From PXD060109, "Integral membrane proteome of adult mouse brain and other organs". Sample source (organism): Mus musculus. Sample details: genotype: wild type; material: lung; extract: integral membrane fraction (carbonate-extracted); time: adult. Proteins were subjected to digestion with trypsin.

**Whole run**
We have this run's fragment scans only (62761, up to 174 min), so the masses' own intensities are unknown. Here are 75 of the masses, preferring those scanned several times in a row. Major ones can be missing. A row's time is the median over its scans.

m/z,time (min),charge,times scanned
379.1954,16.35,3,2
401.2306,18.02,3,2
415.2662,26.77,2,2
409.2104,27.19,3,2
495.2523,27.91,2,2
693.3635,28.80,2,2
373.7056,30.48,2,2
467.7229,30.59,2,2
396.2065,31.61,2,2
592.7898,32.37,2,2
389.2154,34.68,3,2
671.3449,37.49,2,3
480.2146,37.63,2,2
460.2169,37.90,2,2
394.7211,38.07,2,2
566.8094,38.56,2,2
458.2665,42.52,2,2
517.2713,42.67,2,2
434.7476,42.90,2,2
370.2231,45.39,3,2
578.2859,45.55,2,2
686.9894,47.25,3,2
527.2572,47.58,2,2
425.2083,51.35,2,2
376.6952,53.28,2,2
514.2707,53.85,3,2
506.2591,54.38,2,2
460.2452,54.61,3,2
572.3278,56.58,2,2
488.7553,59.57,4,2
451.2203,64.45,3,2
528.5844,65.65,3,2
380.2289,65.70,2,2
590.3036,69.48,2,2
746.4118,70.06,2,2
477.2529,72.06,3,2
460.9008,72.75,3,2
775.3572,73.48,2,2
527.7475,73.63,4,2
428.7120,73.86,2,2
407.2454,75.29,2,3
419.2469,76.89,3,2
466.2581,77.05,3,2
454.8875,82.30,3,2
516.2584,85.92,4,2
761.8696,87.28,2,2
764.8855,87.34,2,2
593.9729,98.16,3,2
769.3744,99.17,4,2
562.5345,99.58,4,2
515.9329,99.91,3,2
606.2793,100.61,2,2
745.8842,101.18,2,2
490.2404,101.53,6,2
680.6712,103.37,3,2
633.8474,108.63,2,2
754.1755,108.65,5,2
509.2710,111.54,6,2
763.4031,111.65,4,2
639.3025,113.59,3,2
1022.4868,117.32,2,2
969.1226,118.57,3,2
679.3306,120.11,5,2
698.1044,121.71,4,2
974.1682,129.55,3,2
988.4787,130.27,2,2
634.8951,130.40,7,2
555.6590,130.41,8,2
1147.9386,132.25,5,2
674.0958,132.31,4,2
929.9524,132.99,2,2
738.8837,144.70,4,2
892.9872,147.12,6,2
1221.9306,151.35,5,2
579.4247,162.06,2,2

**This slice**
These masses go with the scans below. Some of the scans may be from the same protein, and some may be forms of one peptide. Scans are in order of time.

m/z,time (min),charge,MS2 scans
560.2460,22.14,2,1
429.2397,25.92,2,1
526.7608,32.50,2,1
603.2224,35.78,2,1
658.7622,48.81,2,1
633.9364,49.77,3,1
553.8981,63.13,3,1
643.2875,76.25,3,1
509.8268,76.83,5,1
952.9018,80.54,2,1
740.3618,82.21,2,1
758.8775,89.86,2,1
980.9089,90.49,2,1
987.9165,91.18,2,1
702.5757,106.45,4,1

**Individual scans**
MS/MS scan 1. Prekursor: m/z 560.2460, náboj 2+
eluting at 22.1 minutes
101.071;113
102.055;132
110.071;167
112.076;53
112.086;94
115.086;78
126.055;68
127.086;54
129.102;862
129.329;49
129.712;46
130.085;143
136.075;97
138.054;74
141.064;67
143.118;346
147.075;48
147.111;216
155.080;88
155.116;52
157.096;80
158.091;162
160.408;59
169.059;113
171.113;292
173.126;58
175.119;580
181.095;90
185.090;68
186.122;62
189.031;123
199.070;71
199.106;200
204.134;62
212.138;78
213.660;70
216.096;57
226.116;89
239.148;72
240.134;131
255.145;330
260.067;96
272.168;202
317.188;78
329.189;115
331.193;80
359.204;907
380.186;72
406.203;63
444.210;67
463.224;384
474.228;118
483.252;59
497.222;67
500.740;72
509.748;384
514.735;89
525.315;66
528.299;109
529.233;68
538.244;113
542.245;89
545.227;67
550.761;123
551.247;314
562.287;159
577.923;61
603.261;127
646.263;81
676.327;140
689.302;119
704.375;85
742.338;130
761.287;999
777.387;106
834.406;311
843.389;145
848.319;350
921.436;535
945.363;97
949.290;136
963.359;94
Explained peaks:
175.119,y_1 +R
272.168,y_2 +P
359.204,y_3 +S
474.228,y_4 +D
603.261,y_5 +E
380.186,y_6++ +R
189.031,b_1 +(+27.99)-C(+57.02)
260.067,b_2 +A
646.263,b_5 +TRE
761.287,b_6 +D
848.319,b_7 +S
945.363,b_8 +P
158.091,y_1-NH3
255.145,y_2-NH3
742.338,y_6-NH3
843.389,y_7-NH3
551.247,precursor-H2O++
329.189,ATR internal
102.055,immonium E
112.086,immonium R-NH3
Candidate: (+27.99)-C(+57.02)ATREDSPR
Confidence: 0.90
Protein: Four and a half LIM domains protein 1 (Fhl1, P97447)

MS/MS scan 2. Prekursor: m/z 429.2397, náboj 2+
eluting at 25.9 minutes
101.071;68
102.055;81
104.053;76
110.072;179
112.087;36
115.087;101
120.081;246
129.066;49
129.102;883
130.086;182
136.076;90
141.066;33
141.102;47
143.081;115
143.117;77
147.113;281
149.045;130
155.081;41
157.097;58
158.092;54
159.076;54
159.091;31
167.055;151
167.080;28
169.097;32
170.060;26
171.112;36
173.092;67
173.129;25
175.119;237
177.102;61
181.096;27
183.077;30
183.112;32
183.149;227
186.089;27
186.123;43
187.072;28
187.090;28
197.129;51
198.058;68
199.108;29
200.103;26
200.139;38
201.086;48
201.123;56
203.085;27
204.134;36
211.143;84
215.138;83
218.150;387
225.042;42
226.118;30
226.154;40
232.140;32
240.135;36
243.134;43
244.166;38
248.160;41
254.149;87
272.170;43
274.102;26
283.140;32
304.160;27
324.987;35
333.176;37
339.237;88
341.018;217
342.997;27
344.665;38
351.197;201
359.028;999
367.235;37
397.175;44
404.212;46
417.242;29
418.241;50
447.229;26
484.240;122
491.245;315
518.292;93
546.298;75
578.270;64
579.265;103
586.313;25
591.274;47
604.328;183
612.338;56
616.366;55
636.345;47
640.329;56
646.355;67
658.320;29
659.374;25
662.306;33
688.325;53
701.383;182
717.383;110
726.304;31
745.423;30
Explained peaks:
147.113,y_1 +K
218.150,y_2 +A
333.176,y_3 +D
404.212,y_4 +A
491.245,y_5 +S
604.328,y_6 +I
701.383,y_7 +P
351.197,y_7++
157.097,b_1 +(+27.99)-K
254.149,b_2 +P
367.235,b_3 +I
640.329,b_6 +SAD
130.086,y_1-NH3
200.139,y_2-H2O
201.123,y_2-NH3
586.313,y_6-H2O
129.102,a_1
226.154,a_2
339.237,a_3
612.338,a_6
274.102,SAD internal
484.240,PISAD internal
Candidate: (+27.99)-KPISADAK
Confidence: 0.65
Alternative assignments: K(+27.99)PISADAK, probability 0.25
Protein: Four and a half LIM domains protein 1 (Fhl1, P97447)

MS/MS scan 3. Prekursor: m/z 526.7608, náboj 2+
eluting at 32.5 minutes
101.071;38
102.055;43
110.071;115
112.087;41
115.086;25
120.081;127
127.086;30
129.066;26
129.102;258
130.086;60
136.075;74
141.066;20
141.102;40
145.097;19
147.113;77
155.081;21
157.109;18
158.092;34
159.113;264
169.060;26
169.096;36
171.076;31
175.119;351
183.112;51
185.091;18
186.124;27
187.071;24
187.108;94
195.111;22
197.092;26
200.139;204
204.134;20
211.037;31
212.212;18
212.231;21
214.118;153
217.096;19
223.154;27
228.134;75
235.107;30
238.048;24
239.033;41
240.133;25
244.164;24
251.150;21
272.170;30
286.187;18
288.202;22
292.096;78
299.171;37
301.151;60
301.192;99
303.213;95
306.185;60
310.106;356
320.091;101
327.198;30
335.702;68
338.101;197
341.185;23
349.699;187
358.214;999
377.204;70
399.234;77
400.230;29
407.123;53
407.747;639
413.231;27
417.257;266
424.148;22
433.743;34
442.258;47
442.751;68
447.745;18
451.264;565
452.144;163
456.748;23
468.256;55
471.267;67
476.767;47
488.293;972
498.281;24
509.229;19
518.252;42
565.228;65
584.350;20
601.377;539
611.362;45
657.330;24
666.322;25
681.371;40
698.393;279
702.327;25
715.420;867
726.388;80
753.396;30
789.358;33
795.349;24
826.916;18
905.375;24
Explained peaks:
175.119,y_1 +R
303.213,y_2 +K
417.257,y_3 +N
488.293,y_4 +A
601.377,y_5 +L
301.192,y_5++
715.420,y_6 +N
358.214,y_6++
407.747,y_7++ +V
451.264,y_8++ +S
239.033,b_2 +C(+47.98)S
338.101,b_3 +V
452.144,b_4 +N
565.228,b_5 +L
157.109,y_1-H2O
158.092,y_1-NH3
286.187,y_2-NH3
400.230,y_3-NH3
471.267,y_4-NH3
584.350,y_5-NH3
698.393,y_6-NH3
349.699,y_6-NH3++
399.234,y_7-NH3++
442.258,y_8-H2O++
442.751,y_8-NH3++
320.091,b_3-H2O
211.037,a_2
310.106,a_3
424.148,a_4
518.252,precursor-NH3++
159.113,SV-CO internal
169.096,SV-H2O internal
186.124,VN-CO internal
187.108,SV internal
200.139,NL-CO internal
214.118,VN internal
228.134,NL internal
299.171,NLA internal
301.151,SVN internal
112.087,immonium R-NH3
Candidate: C(+47.98)SVNLANKR
Confidence: 0.90
Protein: Four and a half LIM domains protein 1 (Fhl1, P97447)

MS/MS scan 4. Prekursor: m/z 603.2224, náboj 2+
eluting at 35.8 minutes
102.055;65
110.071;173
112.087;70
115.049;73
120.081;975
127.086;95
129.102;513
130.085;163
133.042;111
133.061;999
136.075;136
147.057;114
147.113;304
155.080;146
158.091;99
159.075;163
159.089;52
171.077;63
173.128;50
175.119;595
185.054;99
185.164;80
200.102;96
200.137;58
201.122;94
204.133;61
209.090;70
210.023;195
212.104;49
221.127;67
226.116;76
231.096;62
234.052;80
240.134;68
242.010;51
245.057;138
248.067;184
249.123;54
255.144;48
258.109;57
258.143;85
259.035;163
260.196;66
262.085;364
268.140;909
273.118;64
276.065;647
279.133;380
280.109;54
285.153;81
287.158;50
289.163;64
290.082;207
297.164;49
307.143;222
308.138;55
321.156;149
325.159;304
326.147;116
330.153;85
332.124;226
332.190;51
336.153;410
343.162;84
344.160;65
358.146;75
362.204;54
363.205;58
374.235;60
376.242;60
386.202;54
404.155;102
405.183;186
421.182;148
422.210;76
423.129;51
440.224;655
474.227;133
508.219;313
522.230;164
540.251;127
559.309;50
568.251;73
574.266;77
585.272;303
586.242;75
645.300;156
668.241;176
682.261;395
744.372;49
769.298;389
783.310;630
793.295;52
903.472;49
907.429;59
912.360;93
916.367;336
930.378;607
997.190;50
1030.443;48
Explained peaks:
147.113,y_1 +K
307.143,y_2 +C(+57.02)
421.182,y_3 +N
508.219,y_4 +S
682.261,y_5 +C(+71.04)
783.310,y_6 +T
930.378,y_7 +F
276.065,b_2 +DC(+57.02)
423.129,b_3 +F
129.102,y_1-H2O
130.085,y_1-NH3
404.155,y_3-NH3
912.360,y_7-H2O
248.067,a_2
120.081,immonium F
133.042,immonium C(cam)
Candidate: DC(+57.02)FTC(+71.04)SNC(+57.02)K
Confidence: 0.90
Protein: Four and a half LIM domains protein 1 (Fhl1, P97447)

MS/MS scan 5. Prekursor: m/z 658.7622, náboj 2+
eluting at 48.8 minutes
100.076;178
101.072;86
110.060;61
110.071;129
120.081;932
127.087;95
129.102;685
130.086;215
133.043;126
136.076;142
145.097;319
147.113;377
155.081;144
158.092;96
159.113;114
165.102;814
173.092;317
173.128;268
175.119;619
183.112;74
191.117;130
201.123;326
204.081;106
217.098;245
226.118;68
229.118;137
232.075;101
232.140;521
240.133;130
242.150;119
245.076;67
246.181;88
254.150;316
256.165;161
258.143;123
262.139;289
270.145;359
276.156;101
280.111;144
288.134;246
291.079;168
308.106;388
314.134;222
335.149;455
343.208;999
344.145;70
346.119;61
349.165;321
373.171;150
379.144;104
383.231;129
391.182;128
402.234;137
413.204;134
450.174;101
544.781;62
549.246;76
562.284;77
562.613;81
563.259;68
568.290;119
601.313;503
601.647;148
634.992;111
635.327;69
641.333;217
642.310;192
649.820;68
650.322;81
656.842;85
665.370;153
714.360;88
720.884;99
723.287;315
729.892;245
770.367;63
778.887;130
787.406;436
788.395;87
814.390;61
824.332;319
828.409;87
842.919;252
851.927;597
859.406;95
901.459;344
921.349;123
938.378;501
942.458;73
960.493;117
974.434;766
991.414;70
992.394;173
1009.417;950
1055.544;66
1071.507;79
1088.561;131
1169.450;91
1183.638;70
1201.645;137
Explained peaks:
175.119,y_1 +R
335.149,y_2 +C(+57.02)
450.174,y_3 +D
549.246,y_4 +V
723.287,y_5 +C(+71.04)
824.332,y_6 +T
938.378,y_7 +N
1009.417,y_8 +A
1169.450,y_9 +C(+57.02)
308.106,b_2 +FC(+57.02)
379.144,b_3 +A
158.092,y_1-NH3
921.349,y_7-NH3
991.414,y_8-H2O
992.394,y_8-NH3
280.111,a_2
346.119,C(+57.02)AN internal
120.081,immonium F
133.043,immonium C(cam)
Candidate: FC(+57.02)ANTC(+71.04)VDC(+57.02)R
Confidence: 0.90
Protein: Four and a half LIM domains protein 1 (Fhl1, P97447)

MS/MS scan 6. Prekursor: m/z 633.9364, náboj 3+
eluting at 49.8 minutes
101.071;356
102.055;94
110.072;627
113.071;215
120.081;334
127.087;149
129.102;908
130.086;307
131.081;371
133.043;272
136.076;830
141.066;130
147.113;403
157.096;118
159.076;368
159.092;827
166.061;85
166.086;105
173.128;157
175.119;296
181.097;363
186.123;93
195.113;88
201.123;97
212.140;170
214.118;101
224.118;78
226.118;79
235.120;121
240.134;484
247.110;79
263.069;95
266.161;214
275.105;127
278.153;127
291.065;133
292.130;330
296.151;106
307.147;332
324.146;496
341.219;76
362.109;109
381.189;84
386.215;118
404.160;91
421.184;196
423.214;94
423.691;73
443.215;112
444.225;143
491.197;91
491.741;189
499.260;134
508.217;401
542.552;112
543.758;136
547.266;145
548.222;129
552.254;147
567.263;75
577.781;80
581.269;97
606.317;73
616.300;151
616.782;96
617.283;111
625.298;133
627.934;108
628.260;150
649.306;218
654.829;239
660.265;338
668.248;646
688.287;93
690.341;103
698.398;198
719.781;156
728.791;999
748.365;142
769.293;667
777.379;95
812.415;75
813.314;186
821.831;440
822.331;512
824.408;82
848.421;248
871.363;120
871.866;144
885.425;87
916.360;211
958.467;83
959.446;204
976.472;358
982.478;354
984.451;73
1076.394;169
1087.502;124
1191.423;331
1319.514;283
Compared with scan 4, this peptide measures about 694.36 Da heavier. Shared peaks include that scan's y_1, y_2, y_3 and y_4.
Explained peaks:
147.113,y_1 +K
307.147,y_2 +C(+57.02)
421.184,y_3 +N
508.217,y_4 +S
668.248,y_5 +C(+57.02)
769.293,y_6 +T
916.360,y_7 +F
1076.394,y_8 +C(+57.02)
1191.423,y_9 +D
1319.514,y_10 +K
660.265,y_10++
728.791,y_11++ +H
821.831,y_12++ +W
548.222,y_12+++
871.363,y_13++ +V
159.076,b_2 +GT
444.225,b_4 +VW
824.408,b_7 +HKD
984.451,b_8 +C(+57.02)
616.782,b_10++ +FT
129.102,y_1-H2O
130.086,y_1-NH3
404.160,y_3-NH3
491.197,y_4-NH3
719.781,y_11-H2O++
813.314,y_12-NH3++
141.066,b_2-H2O
240.134,b_3-H2O
688.287,b_11-NH3++
131.081,a_2
627.934,precursor-H2O+++
628.260,precursor-NH3+++
173.128,TV-CO internal
201.123,TV internal
266.161,HK internal
296.151,WH-CO internal
324.146,WH internal
381.189,HKD internal
423.214,VWH internal
110.072,immonium H
120.081,immonium F
133.043,immonium C(cam)
159.092,immonium W
617.283,b_10++ iso1
822.331,y_12++ iso1
871.866,y_13++ iso1
Candidate: GTVWHKDC(+57.02)FTC(+57.02)SNC(+57.02)K
Confidence: 0.99
Protein: Four and a half LIM domains protein 1 (Fhl1, P97447)

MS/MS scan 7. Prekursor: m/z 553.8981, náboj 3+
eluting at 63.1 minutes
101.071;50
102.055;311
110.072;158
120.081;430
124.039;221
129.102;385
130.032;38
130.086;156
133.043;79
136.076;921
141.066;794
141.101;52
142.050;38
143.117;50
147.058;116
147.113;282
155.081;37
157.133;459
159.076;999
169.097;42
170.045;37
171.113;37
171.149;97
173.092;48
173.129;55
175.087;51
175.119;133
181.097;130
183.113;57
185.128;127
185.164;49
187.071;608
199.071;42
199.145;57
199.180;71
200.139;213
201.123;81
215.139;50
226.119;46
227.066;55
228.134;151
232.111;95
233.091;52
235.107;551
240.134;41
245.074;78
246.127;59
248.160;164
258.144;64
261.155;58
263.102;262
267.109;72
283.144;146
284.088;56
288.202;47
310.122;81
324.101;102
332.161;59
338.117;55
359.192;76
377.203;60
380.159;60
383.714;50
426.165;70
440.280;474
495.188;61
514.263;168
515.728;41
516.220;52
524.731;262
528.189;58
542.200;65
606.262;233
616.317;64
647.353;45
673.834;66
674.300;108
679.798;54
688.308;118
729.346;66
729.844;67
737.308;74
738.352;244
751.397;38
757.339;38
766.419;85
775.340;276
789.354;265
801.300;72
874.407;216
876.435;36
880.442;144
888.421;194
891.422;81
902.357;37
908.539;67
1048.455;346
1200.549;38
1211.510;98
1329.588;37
Explained peaks:
147.113,y_1 +K
248.160,y_2 +T
377.203,y_3 +E
514.263,y_4 +H
775.340,y_6 +TC(+57.02)
874.407,y_7 +V
1048.455,y_8 +C(+71.04)
524.731,y_8++
1211.510,y_9 +Y
606.262,y_9++
679.798,y_10++ +F
737.308,y_11++ +D
187.071,b_2 +GE
129.102,y_1-H2O
130.086,y_1-NH3
359.192,y_3-H2O
515.728,y_8-H2O++
516.220,y_8-NH3++
284.088,b_3-H2O
159.076,a_2
173.129,VT-CO internal
183.113,VT-H2O internal
201.123,VT internal
235.107,DF-CO internal
263.102,DF internal
267.109,HE internal
310.122,YC(+71.04)-CO internal
338.117,YC(+71.04) internal
426.165,DFY internal
528.189,TC(+57.02)HE internal
102.055,immonium E
110.072,immonium H
120.081,immonium F
133.043,immonium C(cam)
136.076,immonium Y
Candidate: GEDFYC(+71.04)VTC(+57.02)HETK
Confidence: 0.90
Protein: Four and a half LIM domains protein 1 (Fhl1, P97447)

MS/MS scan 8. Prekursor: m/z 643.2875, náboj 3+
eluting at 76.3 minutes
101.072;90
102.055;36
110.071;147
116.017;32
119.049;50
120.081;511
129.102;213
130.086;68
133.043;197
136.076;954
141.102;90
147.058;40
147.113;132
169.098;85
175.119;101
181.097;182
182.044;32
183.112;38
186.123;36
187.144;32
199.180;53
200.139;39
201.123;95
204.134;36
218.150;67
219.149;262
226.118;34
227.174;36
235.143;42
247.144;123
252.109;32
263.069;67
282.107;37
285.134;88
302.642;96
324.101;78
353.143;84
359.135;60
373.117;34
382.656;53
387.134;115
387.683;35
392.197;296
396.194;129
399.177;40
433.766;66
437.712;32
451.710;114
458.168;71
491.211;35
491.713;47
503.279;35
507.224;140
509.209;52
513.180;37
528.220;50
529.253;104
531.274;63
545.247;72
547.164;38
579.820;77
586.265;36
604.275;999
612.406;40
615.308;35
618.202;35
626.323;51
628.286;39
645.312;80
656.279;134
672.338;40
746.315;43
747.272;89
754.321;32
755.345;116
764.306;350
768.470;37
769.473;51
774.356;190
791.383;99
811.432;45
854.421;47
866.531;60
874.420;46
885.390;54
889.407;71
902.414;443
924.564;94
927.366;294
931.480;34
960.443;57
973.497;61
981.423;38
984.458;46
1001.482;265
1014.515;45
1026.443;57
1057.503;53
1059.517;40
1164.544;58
Explained peaks:
147.113,y_1 +K
218.150,y_2 +A
392.197,y_3 +C(+71.04)
507.224,y_4 +D
604.275,y_5 +P
302.642,y_5++
764.306,y_6 +C(+57.02)
382.656,y_6++
927.366,y_7 +Y
1026.443,y_8 +V
247.144,b_2 +FV
531.274,b_4 +FH
645.312,b_5 +N
774.356,b_6 +E
387.683,b_6++
902.414,b_7 +Q
451.710,b_7++
1001.482,b_8 +V
1164.544,b_9 +Y
129.102,y_1-H2O
130.086,y_1-NH3
200.139,y_2-H2O
201.123,y_2-NH3
586.265,y_5-H2O
747.272,y_6-NH3
628.286,b_5-NH3
885.390,b_7-NH3
984.458,b_8-NH3
219.149,a_2
503.279,a_4
874.420,a_7
252.109,HN internal
285.134,FH internal
324.101,YC(+57.02) internal
373.117,C(+57.02)PD internal
387.134,PDC(+71.04) internal
399.177,FHN internal
458.168,PDC(+71.04)A internal
509.209,HNEQ internal
528.220,FHNE internal
547.164,C(+57.02)PDC(+71.04) internal
101.072,immonium Q
102.055,immonium E
110.071,immonium H
120.081,immonium F
133.043,immonium C(cam)
136.076,immonium Y
Candidate: FVFHNEQVYC(+57.02)PDC(+71.04)AK
Confidence: 0.90
Protein: Four and a half LIM domains protein 1 (Fhl1, P97447)

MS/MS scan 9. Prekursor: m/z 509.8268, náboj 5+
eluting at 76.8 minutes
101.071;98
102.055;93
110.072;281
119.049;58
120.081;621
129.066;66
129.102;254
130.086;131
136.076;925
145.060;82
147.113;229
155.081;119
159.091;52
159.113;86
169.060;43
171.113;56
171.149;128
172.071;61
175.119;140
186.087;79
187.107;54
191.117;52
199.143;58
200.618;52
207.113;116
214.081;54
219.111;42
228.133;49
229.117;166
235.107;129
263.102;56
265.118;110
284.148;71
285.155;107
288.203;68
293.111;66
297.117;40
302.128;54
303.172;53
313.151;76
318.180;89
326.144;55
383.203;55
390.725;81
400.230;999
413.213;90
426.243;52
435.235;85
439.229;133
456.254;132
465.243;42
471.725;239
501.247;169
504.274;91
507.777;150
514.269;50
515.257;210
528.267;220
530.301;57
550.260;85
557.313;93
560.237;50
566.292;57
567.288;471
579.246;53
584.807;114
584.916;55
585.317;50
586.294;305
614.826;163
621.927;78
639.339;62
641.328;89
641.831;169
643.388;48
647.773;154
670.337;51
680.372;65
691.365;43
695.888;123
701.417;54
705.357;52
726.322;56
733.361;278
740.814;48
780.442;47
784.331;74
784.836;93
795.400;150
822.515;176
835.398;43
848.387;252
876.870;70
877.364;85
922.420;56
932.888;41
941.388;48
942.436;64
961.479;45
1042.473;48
Explained peaks:
147.113,y_1 +K
435.235,y_3 +C(+57.02)K
579.246,y_8++
647.773,y_9++ +H
740.814,y_10++ +W
784.331,y_11++ +S
876.870,y_13++ +GQ
584.916,y_13+++
941.388,y_14++ +E
145.060,b_2 +GS
129.102,y_1-H2O
130.086,y_1-NH3
214.081,b_3-H2O
313.151,b_4-H2O
101.071,immonium Q
102.055,immonium E
110.072,immonium H
120.081,immonium F
136.076,immonium Y
159.091,immonium W
784.836,y_11++ iso1
877.364,y_13++ iso1
Candidate: GSSVVAYEGQSWHDYC(+57.02)FHC(+57.02)KK
Confidence: 0.99
Protein: Four and a half LIM domains protein 1 (Fhl1, P97447)

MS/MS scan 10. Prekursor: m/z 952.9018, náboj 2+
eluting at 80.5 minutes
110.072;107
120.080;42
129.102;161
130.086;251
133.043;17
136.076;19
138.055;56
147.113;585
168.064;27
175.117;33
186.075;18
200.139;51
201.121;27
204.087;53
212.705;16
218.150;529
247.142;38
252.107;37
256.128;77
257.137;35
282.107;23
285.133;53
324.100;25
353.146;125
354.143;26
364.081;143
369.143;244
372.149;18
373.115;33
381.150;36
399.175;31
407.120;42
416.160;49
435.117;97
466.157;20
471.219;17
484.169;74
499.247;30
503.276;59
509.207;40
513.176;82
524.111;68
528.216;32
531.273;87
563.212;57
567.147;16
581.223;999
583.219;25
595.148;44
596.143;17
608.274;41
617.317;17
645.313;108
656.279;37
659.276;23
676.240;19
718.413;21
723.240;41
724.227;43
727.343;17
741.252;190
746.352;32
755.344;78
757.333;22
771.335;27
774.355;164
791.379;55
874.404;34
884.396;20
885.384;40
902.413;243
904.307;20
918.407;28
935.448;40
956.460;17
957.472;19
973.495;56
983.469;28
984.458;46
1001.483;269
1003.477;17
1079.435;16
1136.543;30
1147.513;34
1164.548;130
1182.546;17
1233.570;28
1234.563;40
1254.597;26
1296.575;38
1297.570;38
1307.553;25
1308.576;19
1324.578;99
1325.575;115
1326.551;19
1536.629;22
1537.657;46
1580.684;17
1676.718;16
Relative to scan 8, this peptide measures about 23.05 Da lighter. The peaks in common include that scan's b_4, b_5, b_6, b_7, b_8, b_9, y_1 and y_2. Moved by the same mass: that scan's y_3 to 369.143, y_4 to 484.169, y_5 to 581.223, y_6 to 741.252, y_7 to 904.307.
Explained peaks:
147.113,y_1 +K
218.150,y_2 +A
369.143,y_3 +C(+47.98)
484.169,y_4 +D
581.223,y_5 +P
741.252,y_6 +C(+57.02)
904.307,y_7 +Y
247.142,b_2 +FV
531.273,b_4 +FH
645.313,b_5 +N
774.355,b_6 +E
902.413,b_7 +Q
1001.483,b_8 +V
1164.548,b_9 +Y
1324.578,b_10 +C(+57.02)
129.102,y_1-H2O
130.086,y_1-NH3
200.139,y_2-H2O
201.121,y_2-NH3
466.157,y_4-H2O
563.212,y_5-H2O
723.240,y_6-H2O
724.227,y_6-NH3
757.333,b_6-NH3
884.396,b_7-H2O
885.384,b_7-NH3
983.469,b_8-H2O
984.458,b_8-NH3
1147.513,b_9-NH3
1307.553,b_10-NH3
503.276,a_4
617.317,a_5
1136.543,a_9
1296.575,a_10
252.107,HN internal
257.137,FH-CO internal
285.133,FH internal
324.100,YC(+57.02) internal
354.143,NEQ-H2O internal
364.081,PDC(+47.98) internal
372.149,NEQ internal
373.115,C(+57.02)PD internal
381.150,HNE internal
399.175,FHN internal
435.117,PDC(+47.98)A internal
471.219,NEQV internal
509.207,HNEQ internal
524.111,C(+57.02)PDC(+47.98) internal
528.216,FHNE internal
110.072,immonium H
120.080,immonium F
133.043,immonium C(cam)
136.076,immonium Y
1297.570,a_10 iso1
1325.575,b_10 iso1
Candidate: FVFHNEQVYC(+57.02)PDC(+47.98)AK
Confidence: 0.90
Protein: Four and a half LIM domains protein 1 (Fhl1, P97447)

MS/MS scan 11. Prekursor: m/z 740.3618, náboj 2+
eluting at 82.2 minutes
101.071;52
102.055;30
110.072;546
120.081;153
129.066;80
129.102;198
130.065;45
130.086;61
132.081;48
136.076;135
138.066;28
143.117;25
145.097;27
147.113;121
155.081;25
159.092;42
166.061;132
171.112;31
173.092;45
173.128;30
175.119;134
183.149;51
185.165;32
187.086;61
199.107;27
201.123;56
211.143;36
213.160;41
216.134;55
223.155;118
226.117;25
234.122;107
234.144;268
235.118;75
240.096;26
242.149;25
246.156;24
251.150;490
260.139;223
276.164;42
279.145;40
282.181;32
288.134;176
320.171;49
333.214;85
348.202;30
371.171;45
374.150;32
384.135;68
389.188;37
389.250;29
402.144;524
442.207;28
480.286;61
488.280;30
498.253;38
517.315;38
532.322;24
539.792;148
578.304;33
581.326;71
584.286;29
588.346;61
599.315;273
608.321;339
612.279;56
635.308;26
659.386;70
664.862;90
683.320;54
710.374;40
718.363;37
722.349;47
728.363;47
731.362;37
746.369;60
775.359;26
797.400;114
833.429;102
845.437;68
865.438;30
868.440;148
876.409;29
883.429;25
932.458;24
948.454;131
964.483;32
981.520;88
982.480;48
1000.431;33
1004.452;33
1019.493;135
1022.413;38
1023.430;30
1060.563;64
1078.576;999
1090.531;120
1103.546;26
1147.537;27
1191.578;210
Explained peaks:
147.113,y_1 +K
234.144,y_2 +S
333.214,y_3 +V
480.286,y_4 +F
581.326,y_5 +T
710.374,y_6 +E
797.400,y_7 +S
868.440,y_8 +A
981.520,y_9 +L
1078.576,y_10 +P
539.792,y_10++
608.321,y_11++ +H
664.862,y_12++ +L
402.144,b_3 +C(+47.98)LH
612.279,b_5 +PL
683.320,b_6 +A
1000.431,b_9 +SET
129.102,y_1-H2O
130.086,y_1-NH3
216.134,y_2-H2O
1060.563,y_10-H2O
599.315,y_11-H2O++
384.135,b_3-H2O
374.150,a_3
584.286,a_5
183.149,PL-CO internal
211.143,PL internal
223.155,LH-CO internal
235.118,HP internal
251.150,LH internal
282.181,PLA internal
348.202,LHP internal
498.253,PLASE internal
102.055,immonium E
110.072,immonium H
120.081,immonium F
Candidate: C(+47.98)LHPLASETFVSK
Confidence: 0.90
Protein: Four and a half LIM domains protein 1 (Fhl1, P97447)

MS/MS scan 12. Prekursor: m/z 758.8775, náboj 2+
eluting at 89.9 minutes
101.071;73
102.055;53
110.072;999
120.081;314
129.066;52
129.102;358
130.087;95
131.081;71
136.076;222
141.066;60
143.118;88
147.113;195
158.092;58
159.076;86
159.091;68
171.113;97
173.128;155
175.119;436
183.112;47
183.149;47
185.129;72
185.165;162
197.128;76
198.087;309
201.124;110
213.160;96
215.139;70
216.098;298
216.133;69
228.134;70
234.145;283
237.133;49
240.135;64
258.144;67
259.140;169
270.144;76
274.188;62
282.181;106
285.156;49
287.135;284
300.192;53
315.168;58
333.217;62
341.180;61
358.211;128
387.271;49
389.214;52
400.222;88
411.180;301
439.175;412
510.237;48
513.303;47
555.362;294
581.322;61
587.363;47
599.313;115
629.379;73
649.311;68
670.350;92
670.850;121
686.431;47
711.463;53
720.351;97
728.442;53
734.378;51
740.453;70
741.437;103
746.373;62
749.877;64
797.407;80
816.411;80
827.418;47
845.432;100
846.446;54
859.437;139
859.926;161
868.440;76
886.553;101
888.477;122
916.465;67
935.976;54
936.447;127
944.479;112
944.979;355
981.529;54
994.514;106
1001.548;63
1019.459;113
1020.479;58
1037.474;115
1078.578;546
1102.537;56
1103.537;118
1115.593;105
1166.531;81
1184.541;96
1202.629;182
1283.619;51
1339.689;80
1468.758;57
Relative to scan 11, the neutral mass is about 37.03 Da heavier. The peaks in common include that scan's y_1, y_2, y_3, y_5, y_7, y_8, y_9 and y_10. Moved by the same mass: scan 11's b_3 to 439.175, b_5 to 649.311, b_6 to 720.351, b_9 to 1037.474.
Explained peaks:
147.113,y_1 +K
234.145,y_2 +S
333.217,y_3 +V
581.322,y_5 +TF
797.407,y_7 +SE
868.440,y_8 +A
981.529,y_9 +L
1078.578,y_10 +P
439.175,b_3 +(+27.99)-C(+57.02)LH
649.311,b_5 +PL
720.351,b_6 +A
1037.474,b_9 +SET
1184.541,b_10 +F
1283.619,b_11 +V
129.102,y_1-H2O
130.087,y_1-NH3
216.133,y_2-H2O
599.313,y_11-H2O++
1019.459,b_9-H2O
510.237,b_9-H2O++
1166.531,b_10-H2O
411.180,a_3
749.877,precursor-H2O++
282.181,PLA internal
102.055,immonium E
110.072,immonium H
120.081,immonium F
Candidate: (+27.99)-C(+57.02)LHPLASETFVSK
Confidence: 0.70
Alternative assignments: something unlisted, probability 0.30
Protein: Four and a half LIM domains protein 1 (Fhl1, P97447), if the peptide is right

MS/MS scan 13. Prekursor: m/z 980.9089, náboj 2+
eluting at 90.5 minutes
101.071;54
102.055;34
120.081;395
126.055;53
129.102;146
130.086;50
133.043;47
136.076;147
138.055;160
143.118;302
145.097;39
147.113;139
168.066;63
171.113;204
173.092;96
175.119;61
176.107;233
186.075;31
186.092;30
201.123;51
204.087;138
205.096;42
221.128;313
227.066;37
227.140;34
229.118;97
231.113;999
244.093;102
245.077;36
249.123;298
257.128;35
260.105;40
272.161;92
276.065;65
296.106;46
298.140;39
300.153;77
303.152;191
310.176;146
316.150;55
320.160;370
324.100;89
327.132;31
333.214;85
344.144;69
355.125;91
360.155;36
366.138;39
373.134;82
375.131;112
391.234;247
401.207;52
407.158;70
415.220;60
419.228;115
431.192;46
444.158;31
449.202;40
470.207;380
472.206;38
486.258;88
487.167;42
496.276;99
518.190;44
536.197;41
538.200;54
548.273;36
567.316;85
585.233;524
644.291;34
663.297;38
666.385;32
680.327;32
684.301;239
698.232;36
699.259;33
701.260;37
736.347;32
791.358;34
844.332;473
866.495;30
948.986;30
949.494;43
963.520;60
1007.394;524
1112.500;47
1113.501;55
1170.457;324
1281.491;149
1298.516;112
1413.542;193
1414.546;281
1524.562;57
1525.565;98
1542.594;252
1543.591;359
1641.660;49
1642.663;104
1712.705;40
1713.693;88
Explained peaks:
147.113,y_1 +K
310.176,y_2 +Y
470.207,y_3 +C(+57.02)
585.233,y_4 +D
684.301,y_5 +V
844.332,y_6 +C(+57.02)
1007.394,y_7 +Y
1170.457,y_8 +Y
1298.516,y_9 +Q
1413.542,y_10 +D
1542.594,y_11 +E
1641.660,y_12 +V
1712.705,y_13 +A
249.123,b_2 +FT
320.160,b_3 +A
419.228,b_4 +V
548.273,b_5 +E
663.297,b_6 +D
791.358,b_7 +Q
129.102,y_1-H2O
130.086,y_1-NH3
1281.491,y_9-NH3
1524.562,y_11-H2O
1525.565,y_11-NH3
231.113,b_2-H2O
221.128,a_2
391.234,a_4
143.118,AV-CO internal
145.097,TA-CO internal
171.113,AV internal
173.092,TA internal
201.123,VE-CO internal
227.066,ED-H2O internal
229.118,VE internal
244.093,DQ internal
245.077,ED internal
260.105,C(+57.02)V internal
272.161,TAV internal
276.065,DC(+57.02) internal
296.106,YC(+57.02)-CO internal
300.153,AVE internal
324.100,YC(+57.02) internal
327.132,YY internal
344.144,VED internal
355.125,EDQ-H2O internal
373.134,EDQ internal
375.131,C(+57.02)VD internal
407.158,DQY internal
472.206,VEDQ internal
487.167,YYC(+57.02) internal
536.197,EDQY internal
538.200,YC(+57.02)VD internal
101.071,immonium Q
102.055,immonium E
120.081,immonium F
133.043,immonium C(cam)
136.076,immonium Y
1414.546,y_10 iso1
1543.591,y_11 iso1
Candidate: FTAVEDQYYC(+57.02)VDC(+57.02)YK
Confidence: 0.99
Protein: Four and a half LIM domains protein 1 (Fhl1, P97447)

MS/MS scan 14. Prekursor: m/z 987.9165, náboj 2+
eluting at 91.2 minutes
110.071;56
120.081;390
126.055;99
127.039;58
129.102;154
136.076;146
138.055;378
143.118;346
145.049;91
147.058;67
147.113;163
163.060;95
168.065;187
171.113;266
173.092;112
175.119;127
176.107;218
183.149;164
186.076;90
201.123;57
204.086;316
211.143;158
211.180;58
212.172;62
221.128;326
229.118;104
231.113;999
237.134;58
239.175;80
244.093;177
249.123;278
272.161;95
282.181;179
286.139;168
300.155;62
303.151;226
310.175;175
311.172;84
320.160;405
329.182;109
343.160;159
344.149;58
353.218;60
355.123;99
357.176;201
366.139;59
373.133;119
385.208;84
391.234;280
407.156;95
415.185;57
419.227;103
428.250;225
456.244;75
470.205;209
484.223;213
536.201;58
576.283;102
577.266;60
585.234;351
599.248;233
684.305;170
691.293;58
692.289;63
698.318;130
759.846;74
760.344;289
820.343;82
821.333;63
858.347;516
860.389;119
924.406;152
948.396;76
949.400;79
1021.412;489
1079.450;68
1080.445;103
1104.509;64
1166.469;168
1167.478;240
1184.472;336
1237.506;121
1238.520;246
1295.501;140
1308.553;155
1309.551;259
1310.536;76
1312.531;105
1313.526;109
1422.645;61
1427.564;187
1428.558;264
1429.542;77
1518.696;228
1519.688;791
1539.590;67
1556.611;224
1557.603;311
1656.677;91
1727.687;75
Against scan 13, the neutral mass is about 14.02 Da heavier. Recurring here: scan 13's b_2, b_3, b_4, y_1, y_2, y_3, y_4 and y_5. Moved by the same mass: scan 13's y_6 to 858.347, y_7 to 1021.412, y_8 to 1184.472, y_9 to 1312.531, y_10 to 1427.564.
Explained peaks:
147.113,y_1 +K
310.175,y_2 +Y
470.205,y_3 +C(+57.02)
585.234,y_4 +D
684.305,y_5 +V
858.347,y_6 +C(+71.04)
1021.412,y_7 +Y
1184.472,y_8 +Y
1312.531,y_9 +Q
1427.564,y_10 +D
1556.611,y_11 +E
249.123,b_2 +FT
320.160,b_3 +A
419.227,b_4 +V
129.102,y_1-H2O
1166.469,y_8-H2O
1295.501,y_9-NH3
231.113,b_2-H2O
221.128,a_2
391.234,a_4
272.161,TAV internal
300.155,AVE internal
355.123,EDQ-H2O internal
373.133,EDQ internal
407.156,DQY internal
415.185,AVED internal
536.201,EDQY internal
120.081,immonium F
136.076,immonium Y
1167.478,y_8-H2O iso1
1313.526,y_9 iso1
1428.558,y_10 iso1
1557.603,y_11 iso1
Candidate: FTAVEDQYYC(+71.04)VDC(+57.02)YK
Confidence: 0.90
Protein: Four and a half LIM domains protein 1 (Fhl1, P97447)

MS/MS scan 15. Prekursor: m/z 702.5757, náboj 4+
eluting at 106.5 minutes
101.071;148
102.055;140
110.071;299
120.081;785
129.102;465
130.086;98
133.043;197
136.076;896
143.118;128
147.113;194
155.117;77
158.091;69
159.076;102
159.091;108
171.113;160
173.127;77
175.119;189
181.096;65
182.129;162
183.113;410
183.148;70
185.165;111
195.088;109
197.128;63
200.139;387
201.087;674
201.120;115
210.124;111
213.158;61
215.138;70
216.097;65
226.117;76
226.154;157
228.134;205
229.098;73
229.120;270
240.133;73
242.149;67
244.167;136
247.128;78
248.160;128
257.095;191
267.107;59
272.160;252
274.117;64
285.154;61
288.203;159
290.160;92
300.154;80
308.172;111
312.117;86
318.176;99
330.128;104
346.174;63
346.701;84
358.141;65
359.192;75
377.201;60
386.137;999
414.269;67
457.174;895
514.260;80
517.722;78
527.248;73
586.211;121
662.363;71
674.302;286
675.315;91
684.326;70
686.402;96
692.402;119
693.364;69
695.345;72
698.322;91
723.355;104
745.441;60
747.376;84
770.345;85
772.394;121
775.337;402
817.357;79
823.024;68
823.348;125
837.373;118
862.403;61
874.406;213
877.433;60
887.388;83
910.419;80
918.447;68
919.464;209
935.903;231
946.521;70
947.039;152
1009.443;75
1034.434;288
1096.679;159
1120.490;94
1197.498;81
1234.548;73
Against scan 7, this peptide measures about 1147.60 Da heavier. Recurring here: scan 7's y_1, y_2, y_3, y_4, y_6 and y_7.
Explained peaks:
147.113,y_1 +K
248.160,y_2 +T
377.201,y_3 +E
514.260,y_4 +H
775.337,y_6 +TC(+57.02)
874.406,y_7 +V
1034.434,y_8 +C(+57.02)
517.722,y_8++
1197.498,y_9 +Y
887.388,y_14++
935.903,y_15++ +P
1009.443,y_16++ +F
770.345,y_19+++ +GSF
823.024,y_21+++ +GT
228.134,b_2 +QV
129.102,y_1-H2O
130.086,y_1-NH3
359.192,y_3-H2O
210.124,b_2-H2O
772.394,b_8-H2O
919.464,b_9-H2O
723.355,b_14-H2O++
101.071,a_1
200.139,a_2
698.322,precursor-NH3++++
216.097,GTG internal
272.160,IGT internal
527.248,PKGED internal
102.055,immonium E
110.071,immonium H
120.081,immonium F
133.043,immonium C(cam)
136.076,immonium Y
Candidate: QVIGTGSFFPKGEDFYC(+57.02)VTC(+57.02)HETK
Confidence: 0.99
Protein: Four and a half LIM domains protein 1 (Fhl1, P97447)

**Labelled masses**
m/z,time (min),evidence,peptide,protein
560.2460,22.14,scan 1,(+27.99)-C(+57.02)ATREDSPR,Fhl1
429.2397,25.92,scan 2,(+27.99)-KPISADAK (site uncertain),Fhl1
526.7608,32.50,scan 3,C(+47.98)SVNLANKR,Fhl1
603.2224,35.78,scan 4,DC(+57.02)FTC(+71.04)SNC(+57.02)K,Fhl1
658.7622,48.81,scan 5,FC(+57.02)ANTC(+71.04)VDC(+57.02)R,Fhl1
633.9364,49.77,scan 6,GTVWHKDC(+57.02)FTC(+57.02)SNC(+57.02)K,Fhl1
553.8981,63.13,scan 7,GEDFYC(+71.04)VTC(+57.02)HETK,Fhl1
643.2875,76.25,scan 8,FVFHNEQVYC(+57.02)PDC(+71.04)AK,Fhl1
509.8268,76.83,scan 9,GSSVVAYEGQSWHDYC(+57.02)FHC(+57.02)KK,Fhl1
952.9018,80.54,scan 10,FVFHNEQVYC(+57.02)PDC(+47.98)AK,Fhl1
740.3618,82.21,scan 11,C(+47.98)LHPLASETFVSK,Fhl1
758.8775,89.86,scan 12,(+27.99)-C(+57.02)LHPLASETFVSK (uncertain),"Fhl1, if the peptide is right"
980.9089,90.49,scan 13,FTAVEDQYYC(+57.02)VDC(+57.02)YK,Fhl1
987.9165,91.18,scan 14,FTAVEDQYYC(+71.04)VDC(+57.02)YK,Fhl1
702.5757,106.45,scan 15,QVIGTGSFFPKGEDFYC(+57.02)VTC(+57.02)HETK,Fhl1

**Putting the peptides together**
- Scans 1, 2, 3, 4, 5, 6, 7, 8, 9, 10, 11, 13, 14 and 15: 12 peptides of Four and a half LIM domains protein 1 (Fhl1, P97447). These scans cover residues 35-52, 71-83, 92-100, 119-157, 200-214 and 234-278 of its 280 residues. Scan 12 may belong here too.